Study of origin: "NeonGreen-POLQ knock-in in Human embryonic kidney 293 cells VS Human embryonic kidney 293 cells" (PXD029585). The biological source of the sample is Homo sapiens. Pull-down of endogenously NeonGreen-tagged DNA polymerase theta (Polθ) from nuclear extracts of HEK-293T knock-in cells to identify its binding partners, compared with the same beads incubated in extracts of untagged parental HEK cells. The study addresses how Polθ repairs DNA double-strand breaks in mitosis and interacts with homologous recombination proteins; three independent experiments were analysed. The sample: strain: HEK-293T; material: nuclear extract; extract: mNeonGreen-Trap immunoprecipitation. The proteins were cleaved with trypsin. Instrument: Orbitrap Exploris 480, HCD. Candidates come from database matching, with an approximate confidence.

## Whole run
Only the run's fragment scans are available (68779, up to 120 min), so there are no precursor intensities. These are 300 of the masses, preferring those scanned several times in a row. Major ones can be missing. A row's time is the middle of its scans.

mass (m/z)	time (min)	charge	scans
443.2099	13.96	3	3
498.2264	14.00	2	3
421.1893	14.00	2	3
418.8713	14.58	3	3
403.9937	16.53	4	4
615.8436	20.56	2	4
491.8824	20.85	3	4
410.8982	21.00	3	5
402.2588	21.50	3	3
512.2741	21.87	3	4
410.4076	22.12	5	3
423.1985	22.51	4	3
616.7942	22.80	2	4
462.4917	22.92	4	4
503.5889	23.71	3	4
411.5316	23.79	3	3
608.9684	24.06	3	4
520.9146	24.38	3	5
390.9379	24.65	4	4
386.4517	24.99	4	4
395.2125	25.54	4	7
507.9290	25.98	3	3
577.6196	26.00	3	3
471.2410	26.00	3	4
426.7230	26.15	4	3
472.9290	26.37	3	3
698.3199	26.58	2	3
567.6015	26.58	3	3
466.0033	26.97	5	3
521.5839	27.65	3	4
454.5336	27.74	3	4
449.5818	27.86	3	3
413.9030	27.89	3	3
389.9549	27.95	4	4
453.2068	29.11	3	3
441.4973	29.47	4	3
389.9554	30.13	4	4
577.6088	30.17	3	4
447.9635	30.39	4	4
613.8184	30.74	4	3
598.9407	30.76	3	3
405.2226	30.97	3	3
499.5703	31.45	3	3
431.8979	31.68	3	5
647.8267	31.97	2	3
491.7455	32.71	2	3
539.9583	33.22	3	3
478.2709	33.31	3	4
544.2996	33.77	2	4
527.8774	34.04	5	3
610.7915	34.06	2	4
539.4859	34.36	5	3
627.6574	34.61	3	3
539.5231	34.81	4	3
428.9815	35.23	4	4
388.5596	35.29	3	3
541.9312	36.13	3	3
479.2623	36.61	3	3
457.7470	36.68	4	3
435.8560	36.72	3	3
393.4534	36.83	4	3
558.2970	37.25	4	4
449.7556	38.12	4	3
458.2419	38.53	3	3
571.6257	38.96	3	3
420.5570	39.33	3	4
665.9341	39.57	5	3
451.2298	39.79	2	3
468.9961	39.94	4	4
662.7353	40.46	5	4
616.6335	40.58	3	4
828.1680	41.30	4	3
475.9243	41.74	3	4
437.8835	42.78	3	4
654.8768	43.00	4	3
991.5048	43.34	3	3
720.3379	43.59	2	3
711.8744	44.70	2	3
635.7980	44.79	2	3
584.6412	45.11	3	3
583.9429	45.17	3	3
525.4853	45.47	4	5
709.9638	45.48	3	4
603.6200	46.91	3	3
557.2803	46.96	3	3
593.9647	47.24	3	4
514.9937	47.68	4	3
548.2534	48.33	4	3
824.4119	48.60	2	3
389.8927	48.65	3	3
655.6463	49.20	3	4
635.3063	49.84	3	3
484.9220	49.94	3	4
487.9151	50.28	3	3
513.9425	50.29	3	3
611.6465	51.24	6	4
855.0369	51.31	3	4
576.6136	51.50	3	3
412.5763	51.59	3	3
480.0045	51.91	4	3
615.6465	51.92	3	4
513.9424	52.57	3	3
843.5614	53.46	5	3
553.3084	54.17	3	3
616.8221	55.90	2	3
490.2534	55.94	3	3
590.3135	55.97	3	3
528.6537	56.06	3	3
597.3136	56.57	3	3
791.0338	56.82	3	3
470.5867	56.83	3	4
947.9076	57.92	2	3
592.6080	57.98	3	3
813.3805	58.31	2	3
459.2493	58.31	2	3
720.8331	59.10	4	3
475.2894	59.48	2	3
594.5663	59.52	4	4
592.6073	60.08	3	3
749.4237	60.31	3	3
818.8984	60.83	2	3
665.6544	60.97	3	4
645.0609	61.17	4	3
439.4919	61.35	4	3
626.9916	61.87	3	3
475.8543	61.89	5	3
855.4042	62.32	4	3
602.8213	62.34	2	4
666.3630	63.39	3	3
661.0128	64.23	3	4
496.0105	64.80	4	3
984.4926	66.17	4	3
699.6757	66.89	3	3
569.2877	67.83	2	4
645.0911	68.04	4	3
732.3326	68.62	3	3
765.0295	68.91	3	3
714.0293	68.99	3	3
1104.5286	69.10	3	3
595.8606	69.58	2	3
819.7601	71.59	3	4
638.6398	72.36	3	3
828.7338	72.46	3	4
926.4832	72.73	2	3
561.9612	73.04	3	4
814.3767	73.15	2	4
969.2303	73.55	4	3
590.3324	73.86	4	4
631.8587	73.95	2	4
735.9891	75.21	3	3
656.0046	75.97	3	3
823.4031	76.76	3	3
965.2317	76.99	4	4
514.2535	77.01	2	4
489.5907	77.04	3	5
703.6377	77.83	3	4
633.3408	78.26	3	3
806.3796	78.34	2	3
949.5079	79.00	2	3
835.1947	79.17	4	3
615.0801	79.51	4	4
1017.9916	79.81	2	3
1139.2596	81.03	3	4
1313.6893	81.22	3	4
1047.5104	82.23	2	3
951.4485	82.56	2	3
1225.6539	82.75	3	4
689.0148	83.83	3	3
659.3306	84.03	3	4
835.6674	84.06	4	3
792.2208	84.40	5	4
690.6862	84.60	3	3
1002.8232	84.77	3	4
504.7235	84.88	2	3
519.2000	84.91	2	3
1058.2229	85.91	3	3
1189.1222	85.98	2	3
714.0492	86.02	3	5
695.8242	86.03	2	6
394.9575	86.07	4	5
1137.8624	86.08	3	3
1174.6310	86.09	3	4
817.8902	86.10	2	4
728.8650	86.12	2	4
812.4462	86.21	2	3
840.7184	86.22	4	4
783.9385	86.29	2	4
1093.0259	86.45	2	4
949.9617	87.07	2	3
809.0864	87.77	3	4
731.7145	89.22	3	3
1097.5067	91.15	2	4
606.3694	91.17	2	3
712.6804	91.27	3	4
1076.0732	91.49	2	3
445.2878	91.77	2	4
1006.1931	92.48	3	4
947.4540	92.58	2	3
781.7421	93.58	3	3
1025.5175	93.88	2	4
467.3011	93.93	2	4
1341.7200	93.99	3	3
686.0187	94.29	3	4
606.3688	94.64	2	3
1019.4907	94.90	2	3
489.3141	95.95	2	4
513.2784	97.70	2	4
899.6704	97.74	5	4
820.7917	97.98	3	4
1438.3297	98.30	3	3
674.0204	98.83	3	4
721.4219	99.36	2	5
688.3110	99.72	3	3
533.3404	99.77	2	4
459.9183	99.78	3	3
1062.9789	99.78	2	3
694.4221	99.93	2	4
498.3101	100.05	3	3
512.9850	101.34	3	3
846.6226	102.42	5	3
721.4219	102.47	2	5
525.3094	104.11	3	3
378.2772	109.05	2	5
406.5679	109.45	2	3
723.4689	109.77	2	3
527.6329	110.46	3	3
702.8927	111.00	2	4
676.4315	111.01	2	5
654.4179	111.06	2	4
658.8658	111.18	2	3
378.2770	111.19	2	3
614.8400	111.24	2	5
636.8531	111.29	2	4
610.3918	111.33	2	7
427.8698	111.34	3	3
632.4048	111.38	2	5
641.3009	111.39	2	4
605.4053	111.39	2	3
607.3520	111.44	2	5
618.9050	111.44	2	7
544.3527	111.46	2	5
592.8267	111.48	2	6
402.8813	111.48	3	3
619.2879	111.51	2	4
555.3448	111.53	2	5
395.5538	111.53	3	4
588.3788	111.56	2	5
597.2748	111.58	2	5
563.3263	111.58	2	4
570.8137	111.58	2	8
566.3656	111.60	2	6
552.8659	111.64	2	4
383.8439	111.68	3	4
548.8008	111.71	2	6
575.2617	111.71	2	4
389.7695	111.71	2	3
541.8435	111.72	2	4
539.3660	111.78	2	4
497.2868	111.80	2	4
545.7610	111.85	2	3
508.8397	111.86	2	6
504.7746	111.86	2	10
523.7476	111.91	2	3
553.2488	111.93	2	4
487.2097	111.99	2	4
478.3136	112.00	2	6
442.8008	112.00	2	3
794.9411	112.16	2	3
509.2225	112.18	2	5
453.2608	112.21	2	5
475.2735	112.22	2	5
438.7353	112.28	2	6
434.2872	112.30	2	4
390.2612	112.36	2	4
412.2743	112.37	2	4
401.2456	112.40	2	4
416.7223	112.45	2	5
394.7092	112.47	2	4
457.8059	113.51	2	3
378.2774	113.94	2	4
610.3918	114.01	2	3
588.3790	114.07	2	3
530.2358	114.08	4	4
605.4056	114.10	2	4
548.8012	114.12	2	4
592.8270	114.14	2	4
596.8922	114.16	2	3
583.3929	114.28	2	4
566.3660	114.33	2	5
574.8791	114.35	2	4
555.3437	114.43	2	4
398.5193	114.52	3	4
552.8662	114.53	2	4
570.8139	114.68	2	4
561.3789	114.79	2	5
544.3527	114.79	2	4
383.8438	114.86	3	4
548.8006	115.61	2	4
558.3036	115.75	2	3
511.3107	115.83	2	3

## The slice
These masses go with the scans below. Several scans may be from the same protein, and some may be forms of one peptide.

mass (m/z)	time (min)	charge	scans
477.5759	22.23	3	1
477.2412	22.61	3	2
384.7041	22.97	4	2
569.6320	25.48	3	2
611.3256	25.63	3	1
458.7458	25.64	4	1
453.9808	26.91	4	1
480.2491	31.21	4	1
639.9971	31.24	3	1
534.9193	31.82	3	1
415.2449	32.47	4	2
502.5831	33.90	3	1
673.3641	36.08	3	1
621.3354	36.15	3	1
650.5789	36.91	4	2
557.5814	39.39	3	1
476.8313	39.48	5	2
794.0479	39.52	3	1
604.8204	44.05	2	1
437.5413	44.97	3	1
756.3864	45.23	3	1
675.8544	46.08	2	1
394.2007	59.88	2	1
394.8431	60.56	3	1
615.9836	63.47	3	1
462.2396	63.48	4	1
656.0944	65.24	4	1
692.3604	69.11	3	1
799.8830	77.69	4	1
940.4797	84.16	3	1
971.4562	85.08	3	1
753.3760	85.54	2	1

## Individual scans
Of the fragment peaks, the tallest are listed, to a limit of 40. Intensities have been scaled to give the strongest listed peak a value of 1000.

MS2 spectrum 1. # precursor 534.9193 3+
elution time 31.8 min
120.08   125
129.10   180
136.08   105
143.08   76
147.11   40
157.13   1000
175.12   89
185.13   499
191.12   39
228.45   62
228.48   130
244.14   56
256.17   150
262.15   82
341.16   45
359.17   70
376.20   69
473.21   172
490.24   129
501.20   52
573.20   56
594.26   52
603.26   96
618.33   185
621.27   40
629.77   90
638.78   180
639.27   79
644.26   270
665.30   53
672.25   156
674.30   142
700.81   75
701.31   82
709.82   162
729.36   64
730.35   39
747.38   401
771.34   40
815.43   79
Matches:
#1 ALAAAGYDVEKNNSR, carrying an aluminium ion in place of three protons (+23.958 Da) at an undetermined site - strong, 90%
Protein: Histone H1.2 (H1-2, P16403) (or a close relative)
Peak identities: y1 175.12 | y2 262.15 | y3 376.20 | y4 490.24 | y6 771.34 | y10++ 603.26 | y11++ 638.78 | y12++ 674.30 | y13++ 709.82 | b2 185.13 | b3 256.17 | b7 618.33 | y2-H2O 244.14 | y3-NH3 359.17 | y4-NH3 473.21 | y10-H2O++ 594.26 | y11-H2O++ 629.77 | y12-H2O++ 665.30 | y13-H2O++ 700.81 | y13-NH3++ 701.31 | a2 157.13 | int(AA) 143.08 | imm Y 136.08

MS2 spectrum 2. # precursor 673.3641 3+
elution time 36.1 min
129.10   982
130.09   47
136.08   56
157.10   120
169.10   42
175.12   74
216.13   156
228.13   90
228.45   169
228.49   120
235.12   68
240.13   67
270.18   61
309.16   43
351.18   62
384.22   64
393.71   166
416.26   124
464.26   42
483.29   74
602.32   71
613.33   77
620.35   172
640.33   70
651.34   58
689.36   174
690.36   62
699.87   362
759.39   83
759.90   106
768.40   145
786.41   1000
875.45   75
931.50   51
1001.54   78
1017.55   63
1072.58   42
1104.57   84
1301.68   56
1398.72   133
Matches:
#1 GVLNVHPAASASKPSADQIR - very strong, 99%
Protein: PHD finger protein 3 (PHF3, Q92576)
Peak identities: y1 175.12 | y3 416.26 | y5 602.32 | y6 689.36 | y7 786.41 | y7++ 393.71 | y9 1001.54 | y10 1072.58 | y13 1301.68 | y13++ 651.34 | y14 1398.72 | y14++ 699.87 | y15++ 768.40 | y18++ 931.50 | b2 157.10 | b3 270.18 | b4 384.22 | b5 483.29 | b6 620.35 | b11 1017.55 | b12 1104.57 | y15-H2O++ 759.39 | y15-NH3++ 759.90 | a2 129.10 | int(PA) 169.10 | int(SK) 216.13 | int(LN) 228.13 | int(HP) 235.12 | int(PAA) 240.13 | int(NVH) 351.18 | int(LNVH) 464.26

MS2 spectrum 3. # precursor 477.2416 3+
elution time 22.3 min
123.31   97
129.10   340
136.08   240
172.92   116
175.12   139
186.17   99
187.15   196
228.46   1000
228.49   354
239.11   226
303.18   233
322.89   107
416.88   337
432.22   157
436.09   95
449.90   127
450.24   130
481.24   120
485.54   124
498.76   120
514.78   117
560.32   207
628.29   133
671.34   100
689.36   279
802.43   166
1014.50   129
Matches:
#1 HTIEM[Oxidation]IEKEQR - very strong, 99%
Protein: PHD finger protein 3 (PHF3, Q92576)
Peak identities: y1 175.12 | y2 303.18 | y3 432.22 | y4 560.32 | y5 689.36 | y6 802.43 | b2 239.11 | b4 481.24 | y5-H2O 671.34

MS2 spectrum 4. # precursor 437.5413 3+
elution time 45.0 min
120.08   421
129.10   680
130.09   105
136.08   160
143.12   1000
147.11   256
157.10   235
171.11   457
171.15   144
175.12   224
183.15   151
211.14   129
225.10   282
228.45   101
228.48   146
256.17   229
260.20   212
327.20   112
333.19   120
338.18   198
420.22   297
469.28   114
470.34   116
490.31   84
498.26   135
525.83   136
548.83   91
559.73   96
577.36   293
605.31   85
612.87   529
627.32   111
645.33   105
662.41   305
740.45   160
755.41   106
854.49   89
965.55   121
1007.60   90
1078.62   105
Matches:
#1 KDGAM[Oxidation]FFHWR - strong, 90%
Protein: DNA methyltransferase 1-associated protein 1 (DMAP1, Q9NPF5)
Peak identities: y1 175.12 | y3 498.26 | y4 645.33 | imm F 120.08

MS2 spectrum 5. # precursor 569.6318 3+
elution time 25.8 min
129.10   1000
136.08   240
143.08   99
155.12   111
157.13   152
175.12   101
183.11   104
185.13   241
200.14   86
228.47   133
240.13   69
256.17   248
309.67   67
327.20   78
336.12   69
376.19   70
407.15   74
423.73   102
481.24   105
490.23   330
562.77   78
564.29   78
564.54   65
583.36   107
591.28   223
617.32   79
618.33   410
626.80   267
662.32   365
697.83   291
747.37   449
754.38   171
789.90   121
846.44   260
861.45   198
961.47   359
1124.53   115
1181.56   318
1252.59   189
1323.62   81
Relative to scan 1, the neutral mass is about 104.14 Da heavier. Recurring here: scan 1's y1, y3 and y4.
Matches:
#1 KALAAAGYDVEKNNSR - very strong, 99%
Protein: Histone H1.2 (H1-2, P16403) (or a close relative)
Peak identities: y1 175.12 | y3 376.19 | y4 490.23 | y5 618.33 | y5++ 309.67 | y6 747.37 | y7 846.44 | y7++ 423.73 | y8 961.47 | y8++ 481.24 | y9 1124.53 | y9++ 562.77 | y10 1181.56 | y10++ 591.28 | y11 1252.59 | y11++ 626.80 | y12 1323.62 | y12++ 662.32 | y13++ 697.83 | y14++ 754.38 | y15++ 789.90 | b2 200.14 | b7 583.36 | b9 861.45 | b2-NH3 183.11 | int(AA) 143.08 | int(AL-CO) 157.13 | int(AL) 185.13 | int(ALA) 256.17 | int(ALAA) 327.20 | int(GYD) 336.12 | int(AGYD) 407.15 | imm Y 136.08

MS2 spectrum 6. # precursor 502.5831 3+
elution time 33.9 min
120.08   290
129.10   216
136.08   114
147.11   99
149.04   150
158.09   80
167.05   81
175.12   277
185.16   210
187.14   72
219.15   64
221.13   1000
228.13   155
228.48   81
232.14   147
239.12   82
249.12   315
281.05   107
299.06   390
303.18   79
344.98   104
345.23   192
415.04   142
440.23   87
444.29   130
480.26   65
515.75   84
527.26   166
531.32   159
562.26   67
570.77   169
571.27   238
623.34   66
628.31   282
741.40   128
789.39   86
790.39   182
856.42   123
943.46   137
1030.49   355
Matches:
#1 TFVQSSDLTSHQR - very strong, 99%
Protein: Zinc finger protein 322 (ZNF322, Q6U7Q0)
Peak identities: y1 175.12 | y2 303.18 | y3 440.23 | y4 527.26 | y5 628.31 | y6 741.40 | y7 856.42 | y8 943.46 | y9 1030.49 | y9++ 515.75 | b2 249.12 | y1-NH3 158.09 | y10-H2O++ 570.77 | y10-NH3++ 571.27 | a2 221.13 | int(VQ) 228.13 | imm F 120.08

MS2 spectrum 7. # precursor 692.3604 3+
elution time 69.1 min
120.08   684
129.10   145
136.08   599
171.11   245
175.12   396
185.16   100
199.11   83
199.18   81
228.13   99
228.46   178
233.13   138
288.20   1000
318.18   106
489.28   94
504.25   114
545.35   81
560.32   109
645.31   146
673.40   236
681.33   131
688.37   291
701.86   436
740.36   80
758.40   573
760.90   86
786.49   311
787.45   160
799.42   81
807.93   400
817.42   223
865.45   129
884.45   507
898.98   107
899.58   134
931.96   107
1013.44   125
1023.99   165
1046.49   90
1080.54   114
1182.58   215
Matches:
#1 TPEQVAEEEYLLQELRK - strong, 90%
Protein: DNA methyltransferase 1-associated protein 1 (DMAP1, Q9NPF5)
Peak identities: y4 545.35 | y5 673.40 | y6 786.49 | y7 899.58 | y12++ 760.90 | b2 199.11 | b9 1013.44 | y1-H2O 129.10 | y14-H2O++ 865.45 | a2 171.11 | imm Y 136.08

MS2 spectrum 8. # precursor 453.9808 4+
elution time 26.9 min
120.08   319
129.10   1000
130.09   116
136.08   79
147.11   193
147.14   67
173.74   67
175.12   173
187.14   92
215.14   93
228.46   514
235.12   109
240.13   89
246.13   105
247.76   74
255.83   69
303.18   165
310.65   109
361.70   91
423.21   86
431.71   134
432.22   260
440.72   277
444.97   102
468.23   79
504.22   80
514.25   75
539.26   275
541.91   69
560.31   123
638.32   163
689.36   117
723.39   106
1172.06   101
Compared with scan 3, this peptide measures about 383.19 Da heavier. Shared peaks include scan 3's y1, y2, y3, y4 and y5.
Matches:
#1 ENRHTIEMIEKEQR - strong, 90%
Protein: PHD finger protein 3 (PHF3, Q92576)
Peak identities: y1 175.12 | y2 303.18 | y3 432.22 | y4 560.31 | y5 689.36 | b7++ 440.72 | b5-H2O++ 310.65 | b7-H2O++ 431.71

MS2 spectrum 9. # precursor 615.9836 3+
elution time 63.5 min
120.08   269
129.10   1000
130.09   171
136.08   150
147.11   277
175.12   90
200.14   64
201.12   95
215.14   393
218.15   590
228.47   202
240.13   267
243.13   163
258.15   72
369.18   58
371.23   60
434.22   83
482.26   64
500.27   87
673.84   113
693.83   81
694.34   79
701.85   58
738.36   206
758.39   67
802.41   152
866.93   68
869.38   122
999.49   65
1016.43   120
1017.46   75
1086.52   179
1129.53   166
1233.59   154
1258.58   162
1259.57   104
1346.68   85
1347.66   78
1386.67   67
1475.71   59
Matches:
#1 IEKELFSFFRDTDAK - very strong, 99%
Protein: PHD finger protein 3 (PHF3, Q92576)
Peak identities: y1 147.11 | y2 218.15 | y4 434.22 | y8 999.49 | y9 1086.52 | y10 1233.59 | y11 1346.68 | y11++ 673.84 | y12 1475.71 | y12++ 738.36 | y13++ 802.41 | y14++ 866.93 | b2 243.13 | b3 371.23 | b4 500.27 | y1-H2O 129.10 | y1-NH3 130.09 | y2-H2O 200.14 | y2-NH3 201.12 | b4-H2O 482.26 | a2 215.14 | int(EK-H2O) 240.13 | int(EK) 258.15 | imm F 120.08

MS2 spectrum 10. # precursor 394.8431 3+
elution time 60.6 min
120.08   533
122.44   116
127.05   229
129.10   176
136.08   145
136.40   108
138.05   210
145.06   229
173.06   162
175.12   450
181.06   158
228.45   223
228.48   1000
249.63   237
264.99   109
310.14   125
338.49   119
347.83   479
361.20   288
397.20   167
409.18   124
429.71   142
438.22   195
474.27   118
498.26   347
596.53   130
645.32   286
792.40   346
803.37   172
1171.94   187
Against scan 4, this peptide measures about 128.09 Da lighter. Shared peaks include that scan's y1, y3 and y4.
Matches:
#1 DGAM[Oxidation]FFHWR - very strong, 99%
Protein: DNA methyltransferase 1-associated protein 1 (DMAP1, Q9NPF5)
Peak identities: y1 175.12 | y2 361.20 | y3 498.26 | y3++ 249.63 | y4 645.32 | y5 792.40 | b2 173.06 | a2 145.06 | imm F 120.08

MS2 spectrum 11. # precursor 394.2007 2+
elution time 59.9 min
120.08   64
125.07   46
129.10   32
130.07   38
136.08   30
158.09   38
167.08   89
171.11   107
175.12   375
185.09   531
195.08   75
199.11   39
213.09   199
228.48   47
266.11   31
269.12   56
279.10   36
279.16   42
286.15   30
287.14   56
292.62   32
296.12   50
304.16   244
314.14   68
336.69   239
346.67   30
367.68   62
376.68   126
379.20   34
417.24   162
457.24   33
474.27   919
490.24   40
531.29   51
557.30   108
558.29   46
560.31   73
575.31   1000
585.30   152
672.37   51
Matches:
#1 DPTAVER - strong, 90%
Protein: RUN and FYVE domain-containing protein 2 (RUFY2, Q8WXA3)
Peak identities: y1 175.12 | y2 304.16 | y4 474.27 | y5 575.31 | y6 672.37 | y6++ 336.69 | b2 213.09 | b3 314.14 | y1-NH3 158.09 | y2-H2O 286.15 | y2-NH3 287.14 | y4-NH3 457.24 | y5-H2O 557.30 | y5-NH3 558.29 | y5-H2O++ 279.16 | b2-H2O 195.08 | b3-H2O 296.12 | a2 185.09 | int(AV) 171.11 | int(PT) 199.11

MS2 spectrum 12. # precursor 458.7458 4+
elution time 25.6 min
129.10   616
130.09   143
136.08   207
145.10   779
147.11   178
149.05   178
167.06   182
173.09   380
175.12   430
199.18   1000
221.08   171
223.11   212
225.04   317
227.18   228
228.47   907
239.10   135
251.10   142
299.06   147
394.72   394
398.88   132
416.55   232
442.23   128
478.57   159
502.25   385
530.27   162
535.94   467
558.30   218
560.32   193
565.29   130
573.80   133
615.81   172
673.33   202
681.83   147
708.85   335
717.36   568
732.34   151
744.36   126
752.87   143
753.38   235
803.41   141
Matches:
#1 LITAADTTAEQRRTER - strong, 90%
Protein: DNA methyltransferase 1-associated protein 1 (DMAP1, Q9NPF5)
Peak identities: y1 175.12 | y9++ 573.80 | y10+++ 416.55 | y11++ 681.83 | y12++ 717.36 | y12+++ 478.57 | y13++ 752.87 | y13+++ 502.25 | y14++ 803.41 | y14+++ 535.94 | b2 227.18 | y9-NH3++ 565.29 | y10-NH3++ 615.81 | y11-NH3++ 673.33 | y12-NH3++ 708.85 | y13-NH3++ 744.36 | a2 199.18 | int(TA-CO) 145.10 | int(TA) 173.09 | y13++ iso1 753.38

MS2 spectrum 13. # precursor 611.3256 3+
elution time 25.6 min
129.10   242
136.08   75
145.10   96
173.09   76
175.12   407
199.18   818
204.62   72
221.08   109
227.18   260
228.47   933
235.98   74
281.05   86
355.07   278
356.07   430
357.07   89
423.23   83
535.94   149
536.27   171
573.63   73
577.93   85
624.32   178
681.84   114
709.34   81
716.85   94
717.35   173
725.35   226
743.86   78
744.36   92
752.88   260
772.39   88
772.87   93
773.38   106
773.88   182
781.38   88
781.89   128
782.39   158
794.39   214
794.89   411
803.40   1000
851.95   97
Same neutral mass as scan 12, at another charge and at about the same time. Shared peaks include that scan's b2, y1, y11++, y12++, y13++, y14++ and y14+++.
Matches:
#1 LITAADTTAEQRRTER - strong, 90%
Protein: DNA methyltransferase 1-associated protein 1 (DMAP1, Q9NPF5)
Peak identities: y1 175.12 | y6++ 423.23 | y10++ 624.32 | y11++ 681.84 | y12++ 717.35 | y13++ 752.88 | y14++ 803.40 | y14+++ 535.94 | b2 227.18 | y13-H2O++ 743.86 | y13-NH3++ 744.36 | y14-H2O++ 794.39 | y14-NH3++ 794.89 | a2 199.18 | int(TA-CO) 145.10 | int(TA) 173.09 | y14+++ iso1 536.27

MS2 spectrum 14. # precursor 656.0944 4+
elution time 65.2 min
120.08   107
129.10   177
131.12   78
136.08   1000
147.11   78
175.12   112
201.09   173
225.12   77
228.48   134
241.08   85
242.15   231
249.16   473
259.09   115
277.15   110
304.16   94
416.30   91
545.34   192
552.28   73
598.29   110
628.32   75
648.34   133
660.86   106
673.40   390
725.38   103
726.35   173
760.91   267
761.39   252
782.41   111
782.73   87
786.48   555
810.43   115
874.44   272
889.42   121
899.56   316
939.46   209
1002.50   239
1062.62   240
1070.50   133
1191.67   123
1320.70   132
Relative to scan 7, the neutral mass is about 546.29 Da heavier. The peaks in common include scan 7's y4, y5, y6 and y7.
Matches:
#1 LYNRTPEQVAEEEYLLQELRK - very strong, 99%
Protein: DNA methyltransferase 1-associated protein 1 (DMAP1, Q9NPF5)
Peak identities: y1 147.11 | y3 416.30 | y4 545.34 | y5 673.40 | y6 786.48 | y7 899.56 | y8 1062.62 | y9 1191.67 | y10 1320.70 | y10++ 660.86 | y11++ 725.38 | y13++ 810.43 | y19+++ 782.41 | b2 277.15 | b5 648.34 | b7 874.44 | b8 1002.50 | y1-H2O 129.10 | a2 249.16 | int(AE) 201.09 | int(EE-H2O) 241.08 | int(LQ) 242.15 | int(EE) 259.09 | imm Y 136.08

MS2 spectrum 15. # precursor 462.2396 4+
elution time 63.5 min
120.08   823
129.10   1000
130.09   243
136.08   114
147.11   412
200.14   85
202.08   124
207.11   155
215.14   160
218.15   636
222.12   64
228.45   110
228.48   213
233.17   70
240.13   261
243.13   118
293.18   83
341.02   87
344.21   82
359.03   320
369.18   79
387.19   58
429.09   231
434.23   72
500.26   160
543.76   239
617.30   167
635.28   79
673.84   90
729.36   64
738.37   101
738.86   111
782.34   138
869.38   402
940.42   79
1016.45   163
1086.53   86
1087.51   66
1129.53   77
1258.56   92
The same neutral mass as scan 9, at another charge and at about the same time. Recurring here: that scan's b2, y1, y2, y4, y9, y11++ and y12++.
Matches:
#1 IEKELFSFFRDTDAK - very strong, 99%
Protein: PHD finger protein 3 (PHF3, Q92576)
Peak identities: y1 147.11 | y2 218.15 | y4 434.23 | y9 1086.53 | y9++ 543.76 | y10++ 617.30 | y11++ 673.84 | y12++ 738.37 | b2 243.13 | y1-H2O 129.10 | y1-NH3 130.09 | y2-H2O 200.14 | y12-H2O++ 729.36 | a2 215.14 | imm F 120.08 | y12++ iso1 738.86

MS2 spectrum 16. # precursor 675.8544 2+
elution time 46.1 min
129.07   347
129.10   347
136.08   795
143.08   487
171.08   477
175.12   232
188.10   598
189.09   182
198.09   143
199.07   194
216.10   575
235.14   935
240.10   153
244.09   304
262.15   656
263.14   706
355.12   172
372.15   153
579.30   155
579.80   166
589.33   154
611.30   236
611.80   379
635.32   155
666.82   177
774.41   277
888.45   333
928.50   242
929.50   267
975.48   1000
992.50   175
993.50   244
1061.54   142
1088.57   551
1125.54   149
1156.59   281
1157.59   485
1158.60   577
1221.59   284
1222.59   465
Matches:
#1 VYISNGQVLDSR - very strong, 99%
Protein: Selenoprotein K (SELENOK, Q9Y6D0)
Peak identities: y1 175.12 | y2 262.15 | y5 589.33 | y7 774.41 | y8 888.45 | y9 975.48 | y10 1088.57 | b2 263.14 | a2 235.14 | imm Y 136.08

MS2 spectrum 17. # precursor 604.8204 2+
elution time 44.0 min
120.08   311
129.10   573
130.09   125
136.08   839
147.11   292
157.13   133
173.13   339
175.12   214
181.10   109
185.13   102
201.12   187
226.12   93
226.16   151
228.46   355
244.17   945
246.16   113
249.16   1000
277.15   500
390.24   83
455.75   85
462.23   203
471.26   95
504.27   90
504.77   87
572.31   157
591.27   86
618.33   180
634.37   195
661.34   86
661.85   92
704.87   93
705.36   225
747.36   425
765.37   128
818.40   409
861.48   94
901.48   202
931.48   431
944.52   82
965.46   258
Matches:
#1 SIM[Oxidation]FNLKDPK - weak, 45%
#2 SLM[Oxidation]FNLKDPK - weak, 45%
The sequence fits with Ile and with Leu.
Protein: PHD finger protein 3 (PHF3, Q92576) (or a close relative)
Peak identities (top candidate): y1 147.11 | y2 244.17 | y7 861.48 | y8++ 504.77 | b2 201.12 | b8 965.46 | y1-H2O 129.10 | y1-NH3 130.09 | y2-H2O 226.16 | y8-CH4SO 944.52 | b8-CH4SO 901.48 | a2 173.13 | int(NLKD) 471.26 | imm F 120.08

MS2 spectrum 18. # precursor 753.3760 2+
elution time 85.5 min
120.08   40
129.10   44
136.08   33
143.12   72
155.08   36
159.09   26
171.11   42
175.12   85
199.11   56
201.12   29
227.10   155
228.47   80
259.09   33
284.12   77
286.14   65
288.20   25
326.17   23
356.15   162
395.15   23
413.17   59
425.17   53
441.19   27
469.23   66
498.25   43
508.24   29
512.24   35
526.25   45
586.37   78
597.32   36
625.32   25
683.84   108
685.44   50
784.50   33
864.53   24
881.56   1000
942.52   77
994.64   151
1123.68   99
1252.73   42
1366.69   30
Matches: none found
Several fragments fit a peptide of similar m/z: VGPEELPVVGQLLR (2+), giving y1 175.12 | y2 288.20 | b5 512.24 | y5 586.37 | b6 625.32 | y7 784.50 | y8 881.56 | y9 994.64 | y10 1123.68 | y11 1252.73

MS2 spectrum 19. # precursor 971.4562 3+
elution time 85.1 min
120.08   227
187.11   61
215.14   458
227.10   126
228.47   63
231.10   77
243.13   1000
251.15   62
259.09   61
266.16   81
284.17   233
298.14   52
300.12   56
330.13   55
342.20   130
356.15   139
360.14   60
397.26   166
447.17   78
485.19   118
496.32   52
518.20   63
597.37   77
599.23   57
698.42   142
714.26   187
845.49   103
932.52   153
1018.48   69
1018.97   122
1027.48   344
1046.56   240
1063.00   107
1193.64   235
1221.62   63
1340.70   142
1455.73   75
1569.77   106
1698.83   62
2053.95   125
Matches:
#1 IEVSTEEAPEEENDFFNSFTTVLHK - very strong, 99%
Protein: PHD finger protein 3 (PHF3, Q92576)
Peak identities: y2 284.17 | y3 397.26 | y4 496.32 | y5 597.37 | y6 698.42 | y7 845.49 | y8 932.52 | y9 1046.56 | y10 1193.64 | y11 1340.70 | y12 1455.73 | y13 1569.77 | y14 1698.83 | y17 2053.95 | y17++ 1027.48 | y18++ 1063.00 | b2 243.13 | b3 342.20 | y2-H2O 266.16 | y17-H2O++ 1018.48 | y17-NH3++ 1018.97 | a2 215.14 | int(VS) 187.11 | int(PE) 227.10 | int(TE) 231.10 | int(LH) 251.15 | int(EE) 259.09 | int(EAP) 298.14 | int(EEA) 330.13 | int(PEE) 356.15 | int(TEE) 360.14 | int(STEE) 447.17 | int(PEEE) 485.19 | int(PEEEN) 599.23 | int(PEEEND) 714.26 | imm F 120.08

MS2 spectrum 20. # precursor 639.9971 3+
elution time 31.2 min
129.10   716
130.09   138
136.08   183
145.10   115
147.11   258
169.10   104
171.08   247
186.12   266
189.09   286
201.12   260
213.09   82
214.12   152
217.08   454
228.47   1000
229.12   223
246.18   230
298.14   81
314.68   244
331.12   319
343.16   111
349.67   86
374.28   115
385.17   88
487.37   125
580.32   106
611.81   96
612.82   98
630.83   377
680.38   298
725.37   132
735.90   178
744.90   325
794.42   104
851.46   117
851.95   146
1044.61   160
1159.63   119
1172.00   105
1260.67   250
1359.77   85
Matches:
#1 TDNVEVTDGENKEIKVK - very strong, 99%
Protein: PHD finger protein 3 (PHF3, Q92576)
Peak identities: y1 147.11 | y2 246.18 | y3 374.28 | y4 487.37 | y9 1044.61 | y10 1159.63 | y10++ 580.32 | y11 1260.67 | y11++ 630.83 | y12 1359.77 | y12++ 680.38 | y13++ 744.90 | y14++ 794.42 | y15++ 851.46 | b2 217.08 | b3 331.12 | y1-H2O 129.10 | y1-NH3 130.09 | y13-H2O++ 735.90 | a2 189.09 | int(NV-CO) 186.12 | int(VT) 201.12 | int(NV) 214.12 | int(VE) 229.12 | int(NVE) 343.16 | y15++ iso1 851.95

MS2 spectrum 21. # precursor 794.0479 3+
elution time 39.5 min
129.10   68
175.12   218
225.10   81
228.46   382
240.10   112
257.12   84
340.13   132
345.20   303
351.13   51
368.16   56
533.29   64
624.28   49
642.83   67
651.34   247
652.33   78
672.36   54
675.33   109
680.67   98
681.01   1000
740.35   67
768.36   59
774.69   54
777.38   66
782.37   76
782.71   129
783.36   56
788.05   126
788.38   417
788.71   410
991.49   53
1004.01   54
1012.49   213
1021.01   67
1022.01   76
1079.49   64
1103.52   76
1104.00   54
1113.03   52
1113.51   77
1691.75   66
Matches:
#1 HSDPWGRQDQQQLDRPFNR - strong, 90%
Protein: PHD finger protein 3 (PHF3, Q92576)
Peak identities: y1 175.12 | y4 533.29 | y5++ 345.20 | y10++ 651.34 | y16++ 1021.01 | y16+++ 681.01 | b2 225.10 | b3 340.13 | b14 1691.75 | b18++ 1103.52 | y5-NH3 672.36 | y10-NH3++ 642.83 | y16-NH3++ 1012.49 | y18-H2O++ 1113.03 | y18-NH3++ 1113.51 | precursor-H2O+++ 788.05 | precursor-NH3+++ 788.38 | int(QQ) 257.12 | int(PWGRQD) 740.35

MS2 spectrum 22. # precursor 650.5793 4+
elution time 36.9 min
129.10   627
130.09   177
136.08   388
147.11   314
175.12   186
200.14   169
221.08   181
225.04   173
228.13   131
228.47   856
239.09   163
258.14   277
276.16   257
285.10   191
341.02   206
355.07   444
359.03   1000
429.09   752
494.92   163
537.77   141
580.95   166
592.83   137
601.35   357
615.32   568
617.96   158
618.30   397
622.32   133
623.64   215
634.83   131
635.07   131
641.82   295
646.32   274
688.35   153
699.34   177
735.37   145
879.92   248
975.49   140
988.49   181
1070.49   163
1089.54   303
Matches:
#1 HM[Oxidation]LPGLSHNKEHLTEQINVEEK - strong, 90%
Protein: PHD finger protein 3 (PHF3, Q92576)
Peak identities: y1 147.11 | y2 276.16 | y8 988.49 | y9 1089.54 | b2 285.10 | b12++ 699.34 | b15+++ 580.95 | b16+++ 623.64 | y1-H2O 129.10 | y1-NH3 130.09 | y2-H2O 258.14 | b6-CH4SO 601.35 | precursor-NH3++++ 646.32

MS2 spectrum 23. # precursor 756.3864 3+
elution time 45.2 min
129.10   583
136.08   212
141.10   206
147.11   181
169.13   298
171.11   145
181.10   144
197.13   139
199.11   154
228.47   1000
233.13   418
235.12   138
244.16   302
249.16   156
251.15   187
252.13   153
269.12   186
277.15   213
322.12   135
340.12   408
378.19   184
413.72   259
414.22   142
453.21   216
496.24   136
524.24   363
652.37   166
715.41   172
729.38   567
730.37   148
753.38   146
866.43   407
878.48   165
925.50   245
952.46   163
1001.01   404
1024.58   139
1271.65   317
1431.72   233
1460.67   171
Matches:
#1 SDHLAPSKPADAAQYLQQQAK - strong, 90%
Protein: Forkhead box protein B1 (FOXB1, Q99853)
Peak identities: y1 147.11 | y6 715.41 | y7 878.48 | y13 1431.72 | b3 340.12 | b4 453.21 | b5 524.24 | y1-H2O 129.10 | b3-H2O 322.12 | b18-H2O++ 952.46 | imm Y 136.08

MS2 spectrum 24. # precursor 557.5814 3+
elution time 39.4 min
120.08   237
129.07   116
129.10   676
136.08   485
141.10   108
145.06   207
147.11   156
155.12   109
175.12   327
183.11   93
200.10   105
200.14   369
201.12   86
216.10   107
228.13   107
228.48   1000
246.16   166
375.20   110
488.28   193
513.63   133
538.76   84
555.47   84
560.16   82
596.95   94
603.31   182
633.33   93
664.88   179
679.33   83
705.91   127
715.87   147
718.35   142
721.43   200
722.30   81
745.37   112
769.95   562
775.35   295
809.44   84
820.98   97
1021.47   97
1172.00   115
Matches:
#1 NLDKDM[Oxidation]YGDDLEAR - very strong, 99%
Protein: SNW domain-containing protein 1 (SNW1, Q13573)
Peak identities: y1 175.12 | y2 246.16 | y3 375.20 | y4 488.28 | y5 603.31 | y6 718.35 | y7 775.35 | y12++ 722.30 | b2 228.13 | a2 200.14 | imm Y 136.08

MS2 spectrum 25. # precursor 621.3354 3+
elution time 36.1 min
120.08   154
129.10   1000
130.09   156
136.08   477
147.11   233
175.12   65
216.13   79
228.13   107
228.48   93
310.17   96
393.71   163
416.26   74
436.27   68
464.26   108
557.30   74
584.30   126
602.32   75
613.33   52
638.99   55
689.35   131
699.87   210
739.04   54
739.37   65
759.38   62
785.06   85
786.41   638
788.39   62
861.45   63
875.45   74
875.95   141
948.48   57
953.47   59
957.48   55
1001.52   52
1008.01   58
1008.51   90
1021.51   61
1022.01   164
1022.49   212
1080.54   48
Compared with scan 2, the neutral mass is about 156.09 Da lighter. The peaks in common include that scan's y1, y3, y5, y6, y7, y7++, y9 and y14++. Shifted by that mass: scan 2's b4 to 228.13 (b2 here), b6 to 464.26 (b4 here), b11 to 861.45 (b9 here), b12 to 948.48 (b10 here).
Matches:
#1 LNVHPAASASKPSADQIR - very strong, 99%
Protein: PHD finger protein 3 (PHF3, Q92576)
Peak identities: y1 175.12 | y3 416.26 | y5 602.32 | y6 689.35 | y7 786.41 | y7++ 393.71 | y9 1001.52 | y14++ 699.87 | b2 228.13 | b4 464.26 | b9 861.45 | b10 948.48 | y15-H2O++ 759.38 | b3-NH3 310.17 | a4 436.27

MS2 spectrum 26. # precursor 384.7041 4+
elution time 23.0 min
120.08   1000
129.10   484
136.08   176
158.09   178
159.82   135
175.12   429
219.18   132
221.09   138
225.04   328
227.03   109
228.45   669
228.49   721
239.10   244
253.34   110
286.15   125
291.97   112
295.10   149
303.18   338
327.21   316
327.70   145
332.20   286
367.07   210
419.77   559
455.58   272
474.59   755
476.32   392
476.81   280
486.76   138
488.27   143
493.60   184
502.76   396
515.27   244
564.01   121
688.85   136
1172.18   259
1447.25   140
Matches: unassigned

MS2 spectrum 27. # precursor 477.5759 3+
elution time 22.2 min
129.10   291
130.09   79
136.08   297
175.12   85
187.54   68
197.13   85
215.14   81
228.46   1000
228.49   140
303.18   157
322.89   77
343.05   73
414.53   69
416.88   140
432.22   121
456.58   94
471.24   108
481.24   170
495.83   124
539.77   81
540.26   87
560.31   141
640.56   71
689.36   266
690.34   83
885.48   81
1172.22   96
Matches:
#1 HTIEM[Oxidation]IEKEQR with an M+1 precursor - very strong, 99%
Protein: PHD finger protein 3 (PHF3, Q92576)
Peak identities: y1 175.12 | y2 303.18 | y3 432.22 | y4 560.31 | y5 689.36 | y8++ 539.77 | b4 481.24 | y7-CH4SO 885.48 | precursor-H2O+++ 471.24

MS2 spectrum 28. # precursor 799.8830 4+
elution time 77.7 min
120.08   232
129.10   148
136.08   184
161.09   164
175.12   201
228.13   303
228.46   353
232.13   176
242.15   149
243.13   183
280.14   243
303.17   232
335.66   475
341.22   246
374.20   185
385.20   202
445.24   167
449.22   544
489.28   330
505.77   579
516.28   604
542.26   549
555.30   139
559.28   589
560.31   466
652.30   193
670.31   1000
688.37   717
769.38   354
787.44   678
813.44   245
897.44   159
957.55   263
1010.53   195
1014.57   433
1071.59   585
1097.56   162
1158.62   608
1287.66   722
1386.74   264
Matches:
#1 IEVSTEEAPEEENDFFNSFTTVLHKQR - weak, 60%
Protein: PHD finger protein 3 (PHF3, Q92576), if the peptide is right
Peak identities: y1 175.12 | b2 243.13 | imm F 120.08

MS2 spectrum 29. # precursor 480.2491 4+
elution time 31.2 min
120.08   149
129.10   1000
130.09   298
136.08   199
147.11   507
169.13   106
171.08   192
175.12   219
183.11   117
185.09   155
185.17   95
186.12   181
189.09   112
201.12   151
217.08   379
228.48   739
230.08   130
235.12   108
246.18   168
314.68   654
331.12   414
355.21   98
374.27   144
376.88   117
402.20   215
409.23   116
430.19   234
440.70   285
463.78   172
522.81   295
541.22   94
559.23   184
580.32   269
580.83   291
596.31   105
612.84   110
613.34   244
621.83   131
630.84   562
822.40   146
The same neutral mass as scan 20, at another charge and at about the same time. Recurring here: that scan's b2, b3, y1, y2, y3, y10++ and y11++.
Matches:
#1 TDNVEVTDGENKEIKVK - very strong, 99%
Protein: PHD finger protein 3 (PHF3, Q92576)
Peak identities: y1 147.11 | y2 246.18 | y3 374.27 | y9++ 522.81 | y10++ 580.32 | y11++ 630.84 | b2 217.08 | b3 331.12 | b4 430.19 | b5 559.23 | y1-H2O 129.10 | y1-NH3 130.09 | y11-H2O++ 621.83 | b5-H2O 541.22 | a2 189.09 | a4 402.20

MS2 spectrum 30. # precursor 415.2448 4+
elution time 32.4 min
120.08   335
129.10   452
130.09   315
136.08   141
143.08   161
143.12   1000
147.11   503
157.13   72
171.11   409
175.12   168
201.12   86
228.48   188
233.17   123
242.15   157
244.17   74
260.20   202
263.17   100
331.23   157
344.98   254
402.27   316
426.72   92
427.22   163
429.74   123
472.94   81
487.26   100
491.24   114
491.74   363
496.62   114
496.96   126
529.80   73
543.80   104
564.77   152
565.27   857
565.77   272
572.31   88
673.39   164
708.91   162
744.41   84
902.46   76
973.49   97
Matches:
#1 AVAASKERSGVSLAALK - very strong, 99%
Protein: Histone H1.2 (H1-2, P16403) (or a close relative)
Peak identities: y1 147.11 | y2 260.20 | y3 331.23 | y4 402.27 | y13++ 673.39 | y14++ 708.91 | y14+++ 472.94 | y15+++ 496.62 | b2 171.11 | b3 242.15 | b12++ 572.31 | y1-H2O 129.10 | y1-NH3 130.09 | a2 143.12 | int(AA) 143.08 | int(SL) 201.12 | y15+++ iso1 496.96

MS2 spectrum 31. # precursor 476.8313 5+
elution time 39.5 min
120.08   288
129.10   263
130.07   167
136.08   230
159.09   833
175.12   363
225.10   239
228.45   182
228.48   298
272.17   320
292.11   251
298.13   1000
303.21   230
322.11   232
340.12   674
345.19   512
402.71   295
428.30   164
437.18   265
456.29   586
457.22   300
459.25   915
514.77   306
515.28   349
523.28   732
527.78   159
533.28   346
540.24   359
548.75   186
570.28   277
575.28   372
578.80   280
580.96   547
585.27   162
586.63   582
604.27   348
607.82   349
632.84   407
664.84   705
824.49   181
The same neutral mass as scan 21, at another charge and at about the same time. Recurring here: that scan's b2, b3, y1, y4 and y5++.
Matches:
#1 HSDPWGRQDQQQLDRPFNR - very strong, 99%
Protein: PHD finger protein 3 (PHF3, Q92576)
Peak identities: y1 175.12 | y4 533.28 | y5++ 345.19 | y6++ 402.71 | y7++ 459.25 | y8++ 523.28 | y14+++ 586.63 | b2 225.10 | b3 340.12 | b4 437.18 | b9++ 540.24 | b10++ 604.27 | y8-NH3++ 514.77 | y9-NH3++ 578.80 | b3-H2O 322.11 | int(GRQD) 457.22 | imm F 120.08 | imm W 159.09 | y8-NH3++ iso1 515.28

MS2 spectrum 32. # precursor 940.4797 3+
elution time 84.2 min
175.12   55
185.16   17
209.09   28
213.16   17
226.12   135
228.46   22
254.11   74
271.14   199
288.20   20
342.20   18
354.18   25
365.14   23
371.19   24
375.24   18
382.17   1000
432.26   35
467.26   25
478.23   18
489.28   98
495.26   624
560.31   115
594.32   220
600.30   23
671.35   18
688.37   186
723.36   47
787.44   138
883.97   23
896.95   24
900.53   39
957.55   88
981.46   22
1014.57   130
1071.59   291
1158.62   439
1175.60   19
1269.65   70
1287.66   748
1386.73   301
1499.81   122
Matches:
#1 IEQVFALQNATGDGKFIDQFVYSTK - weak, 60%
Protein: Histone-lysine N-methyltransferase NSD3 (NSD3, Q9BZ95), if the peptide is right
Peak identities: y21++ 1175.60 | b3 371.19 | b6 688.37 | b5-NH3 600.30 | b6-NH3 671.35

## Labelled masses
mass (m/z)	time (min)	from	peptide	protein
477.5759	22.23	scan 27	HTIEM[Oxidation]IEKEQR with an M+1 precursor	PHF3
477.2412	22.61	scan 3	HTIEM[Oxidation]IEKEQR	PHF3
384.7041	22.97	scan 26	unknown	-
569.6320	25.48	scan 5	KALAAAGYDVEKNNSR	H1-2 (or a close relative)
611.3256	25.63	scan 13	LITAADTTAEQRRTER	DMAP1
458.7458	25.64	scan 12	LITAADTTAEQRRTER	DMAP1
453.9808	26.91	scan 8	ENRHTIEMIEKEQR	PHF3
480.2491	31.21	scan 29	TDNVEVTDGENKEIKVK	PHF3
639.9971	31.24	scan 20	TDNVEVTDGENKEIKVK	PHF3
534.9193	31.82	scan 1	ALAAAGYDVEKNNSR + an aluminium ion in place of three protons (+23.958 Da) (site open)	H1-2 (or a close relative)
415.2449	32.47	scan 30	AVAASKERSGVSLAALK	H1-2 (or a close relative)
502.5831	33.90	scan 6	TFVQSSDLTSHQR	ZNF322
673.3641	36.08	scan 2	GVLNVHPAASASKPSADQIR	PHF3
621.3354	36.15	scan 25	LNVHPAASASKPSADQIR	PHF3
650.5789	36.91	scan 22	HM[Oxidation]LPGLSHNKEHLTEQINVEEK	PHF3
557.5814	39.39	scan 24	NLDKDM[Oxidation]YGDDLEAR	SNW1
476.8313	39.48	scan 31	HSDPWGRQDQQQLDRPFNR	PHF3
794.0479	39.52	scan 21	HSDPWGRQDQQQLDRPFNR	PHF3
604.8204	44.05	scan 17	SIM[Oxidation]FNLKDPK (I or L uncertain)	PHF3 (or a close relative)
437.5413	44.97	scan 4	KDGAM[Oxidation]FFHWR	DMAP1
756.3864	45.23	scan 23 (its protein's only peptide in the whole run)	SDHLAPSKPADAAQYLQQQAK	FOXB1 (rests on one peptide)
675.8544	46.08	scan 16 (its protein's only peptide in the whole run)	VYISNGQVLDSR	SELENOK (rests on one peptide)
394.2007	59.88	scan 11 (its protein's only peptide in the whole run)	DPTAVER	RUFY2 (rests on one peptide)
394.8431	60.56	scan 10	DGAM[Oxidation]FFHWR	DMAP1
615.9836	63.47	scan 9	IEKELFSFFRDTDAK	PHF3
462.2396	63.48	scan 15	IEKELFSFFRDTDAK	PHF3
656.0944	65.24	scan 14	LYNRTPEQVAEEEYLLQELRK	DMAP1
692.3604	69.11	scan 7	TPEQVAEEEYLLQELRK	DMAP1
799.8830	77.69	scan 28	IEVSTEEAPEEENDFFNSFTTVLHKQR (uncertain)	PHF3, if the peptide is right
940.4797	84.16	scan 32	IEQVFALQNATGDGKFIDQFVYSTK (uncertain)	NSD3, if the peptide is right
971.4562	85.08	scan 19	IEVSTEEAPEEENDFFNSFTTVLHK	PHF3
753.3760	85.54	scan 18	unknown	-

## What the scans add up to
- Scans 1, 5 and 30: 3 peptides of Histone H1.2 (H1-2, P16403). These scans cover residues 47-79 of its 213 residues. Each could also come from a close relative.
- Scans 2, 3, 8, 9, 15, 17, 19, 20, 21, 22, 25, 27, 29 and 31: 10 peptides of PHD finger protein 3 (PHF3, Q92576). These scans cover residues 909-928, 962-976, 983-992, 1030-1043, 1384-1408, 1510-1526, 1679-1700 and 1897-1915 of its 2039 residues. 1 of the peptides could also come from a close relative. Scan 28 may belong here too.
- Scans 4, 7, 10, 12, 13 and 14: 5 peptides of DNA methyltransferase 1-associated protein 1 (DMAP1, Q9NPF5). These scans cover residues 106-115, 233-253 and 271-286 of its 467 residues.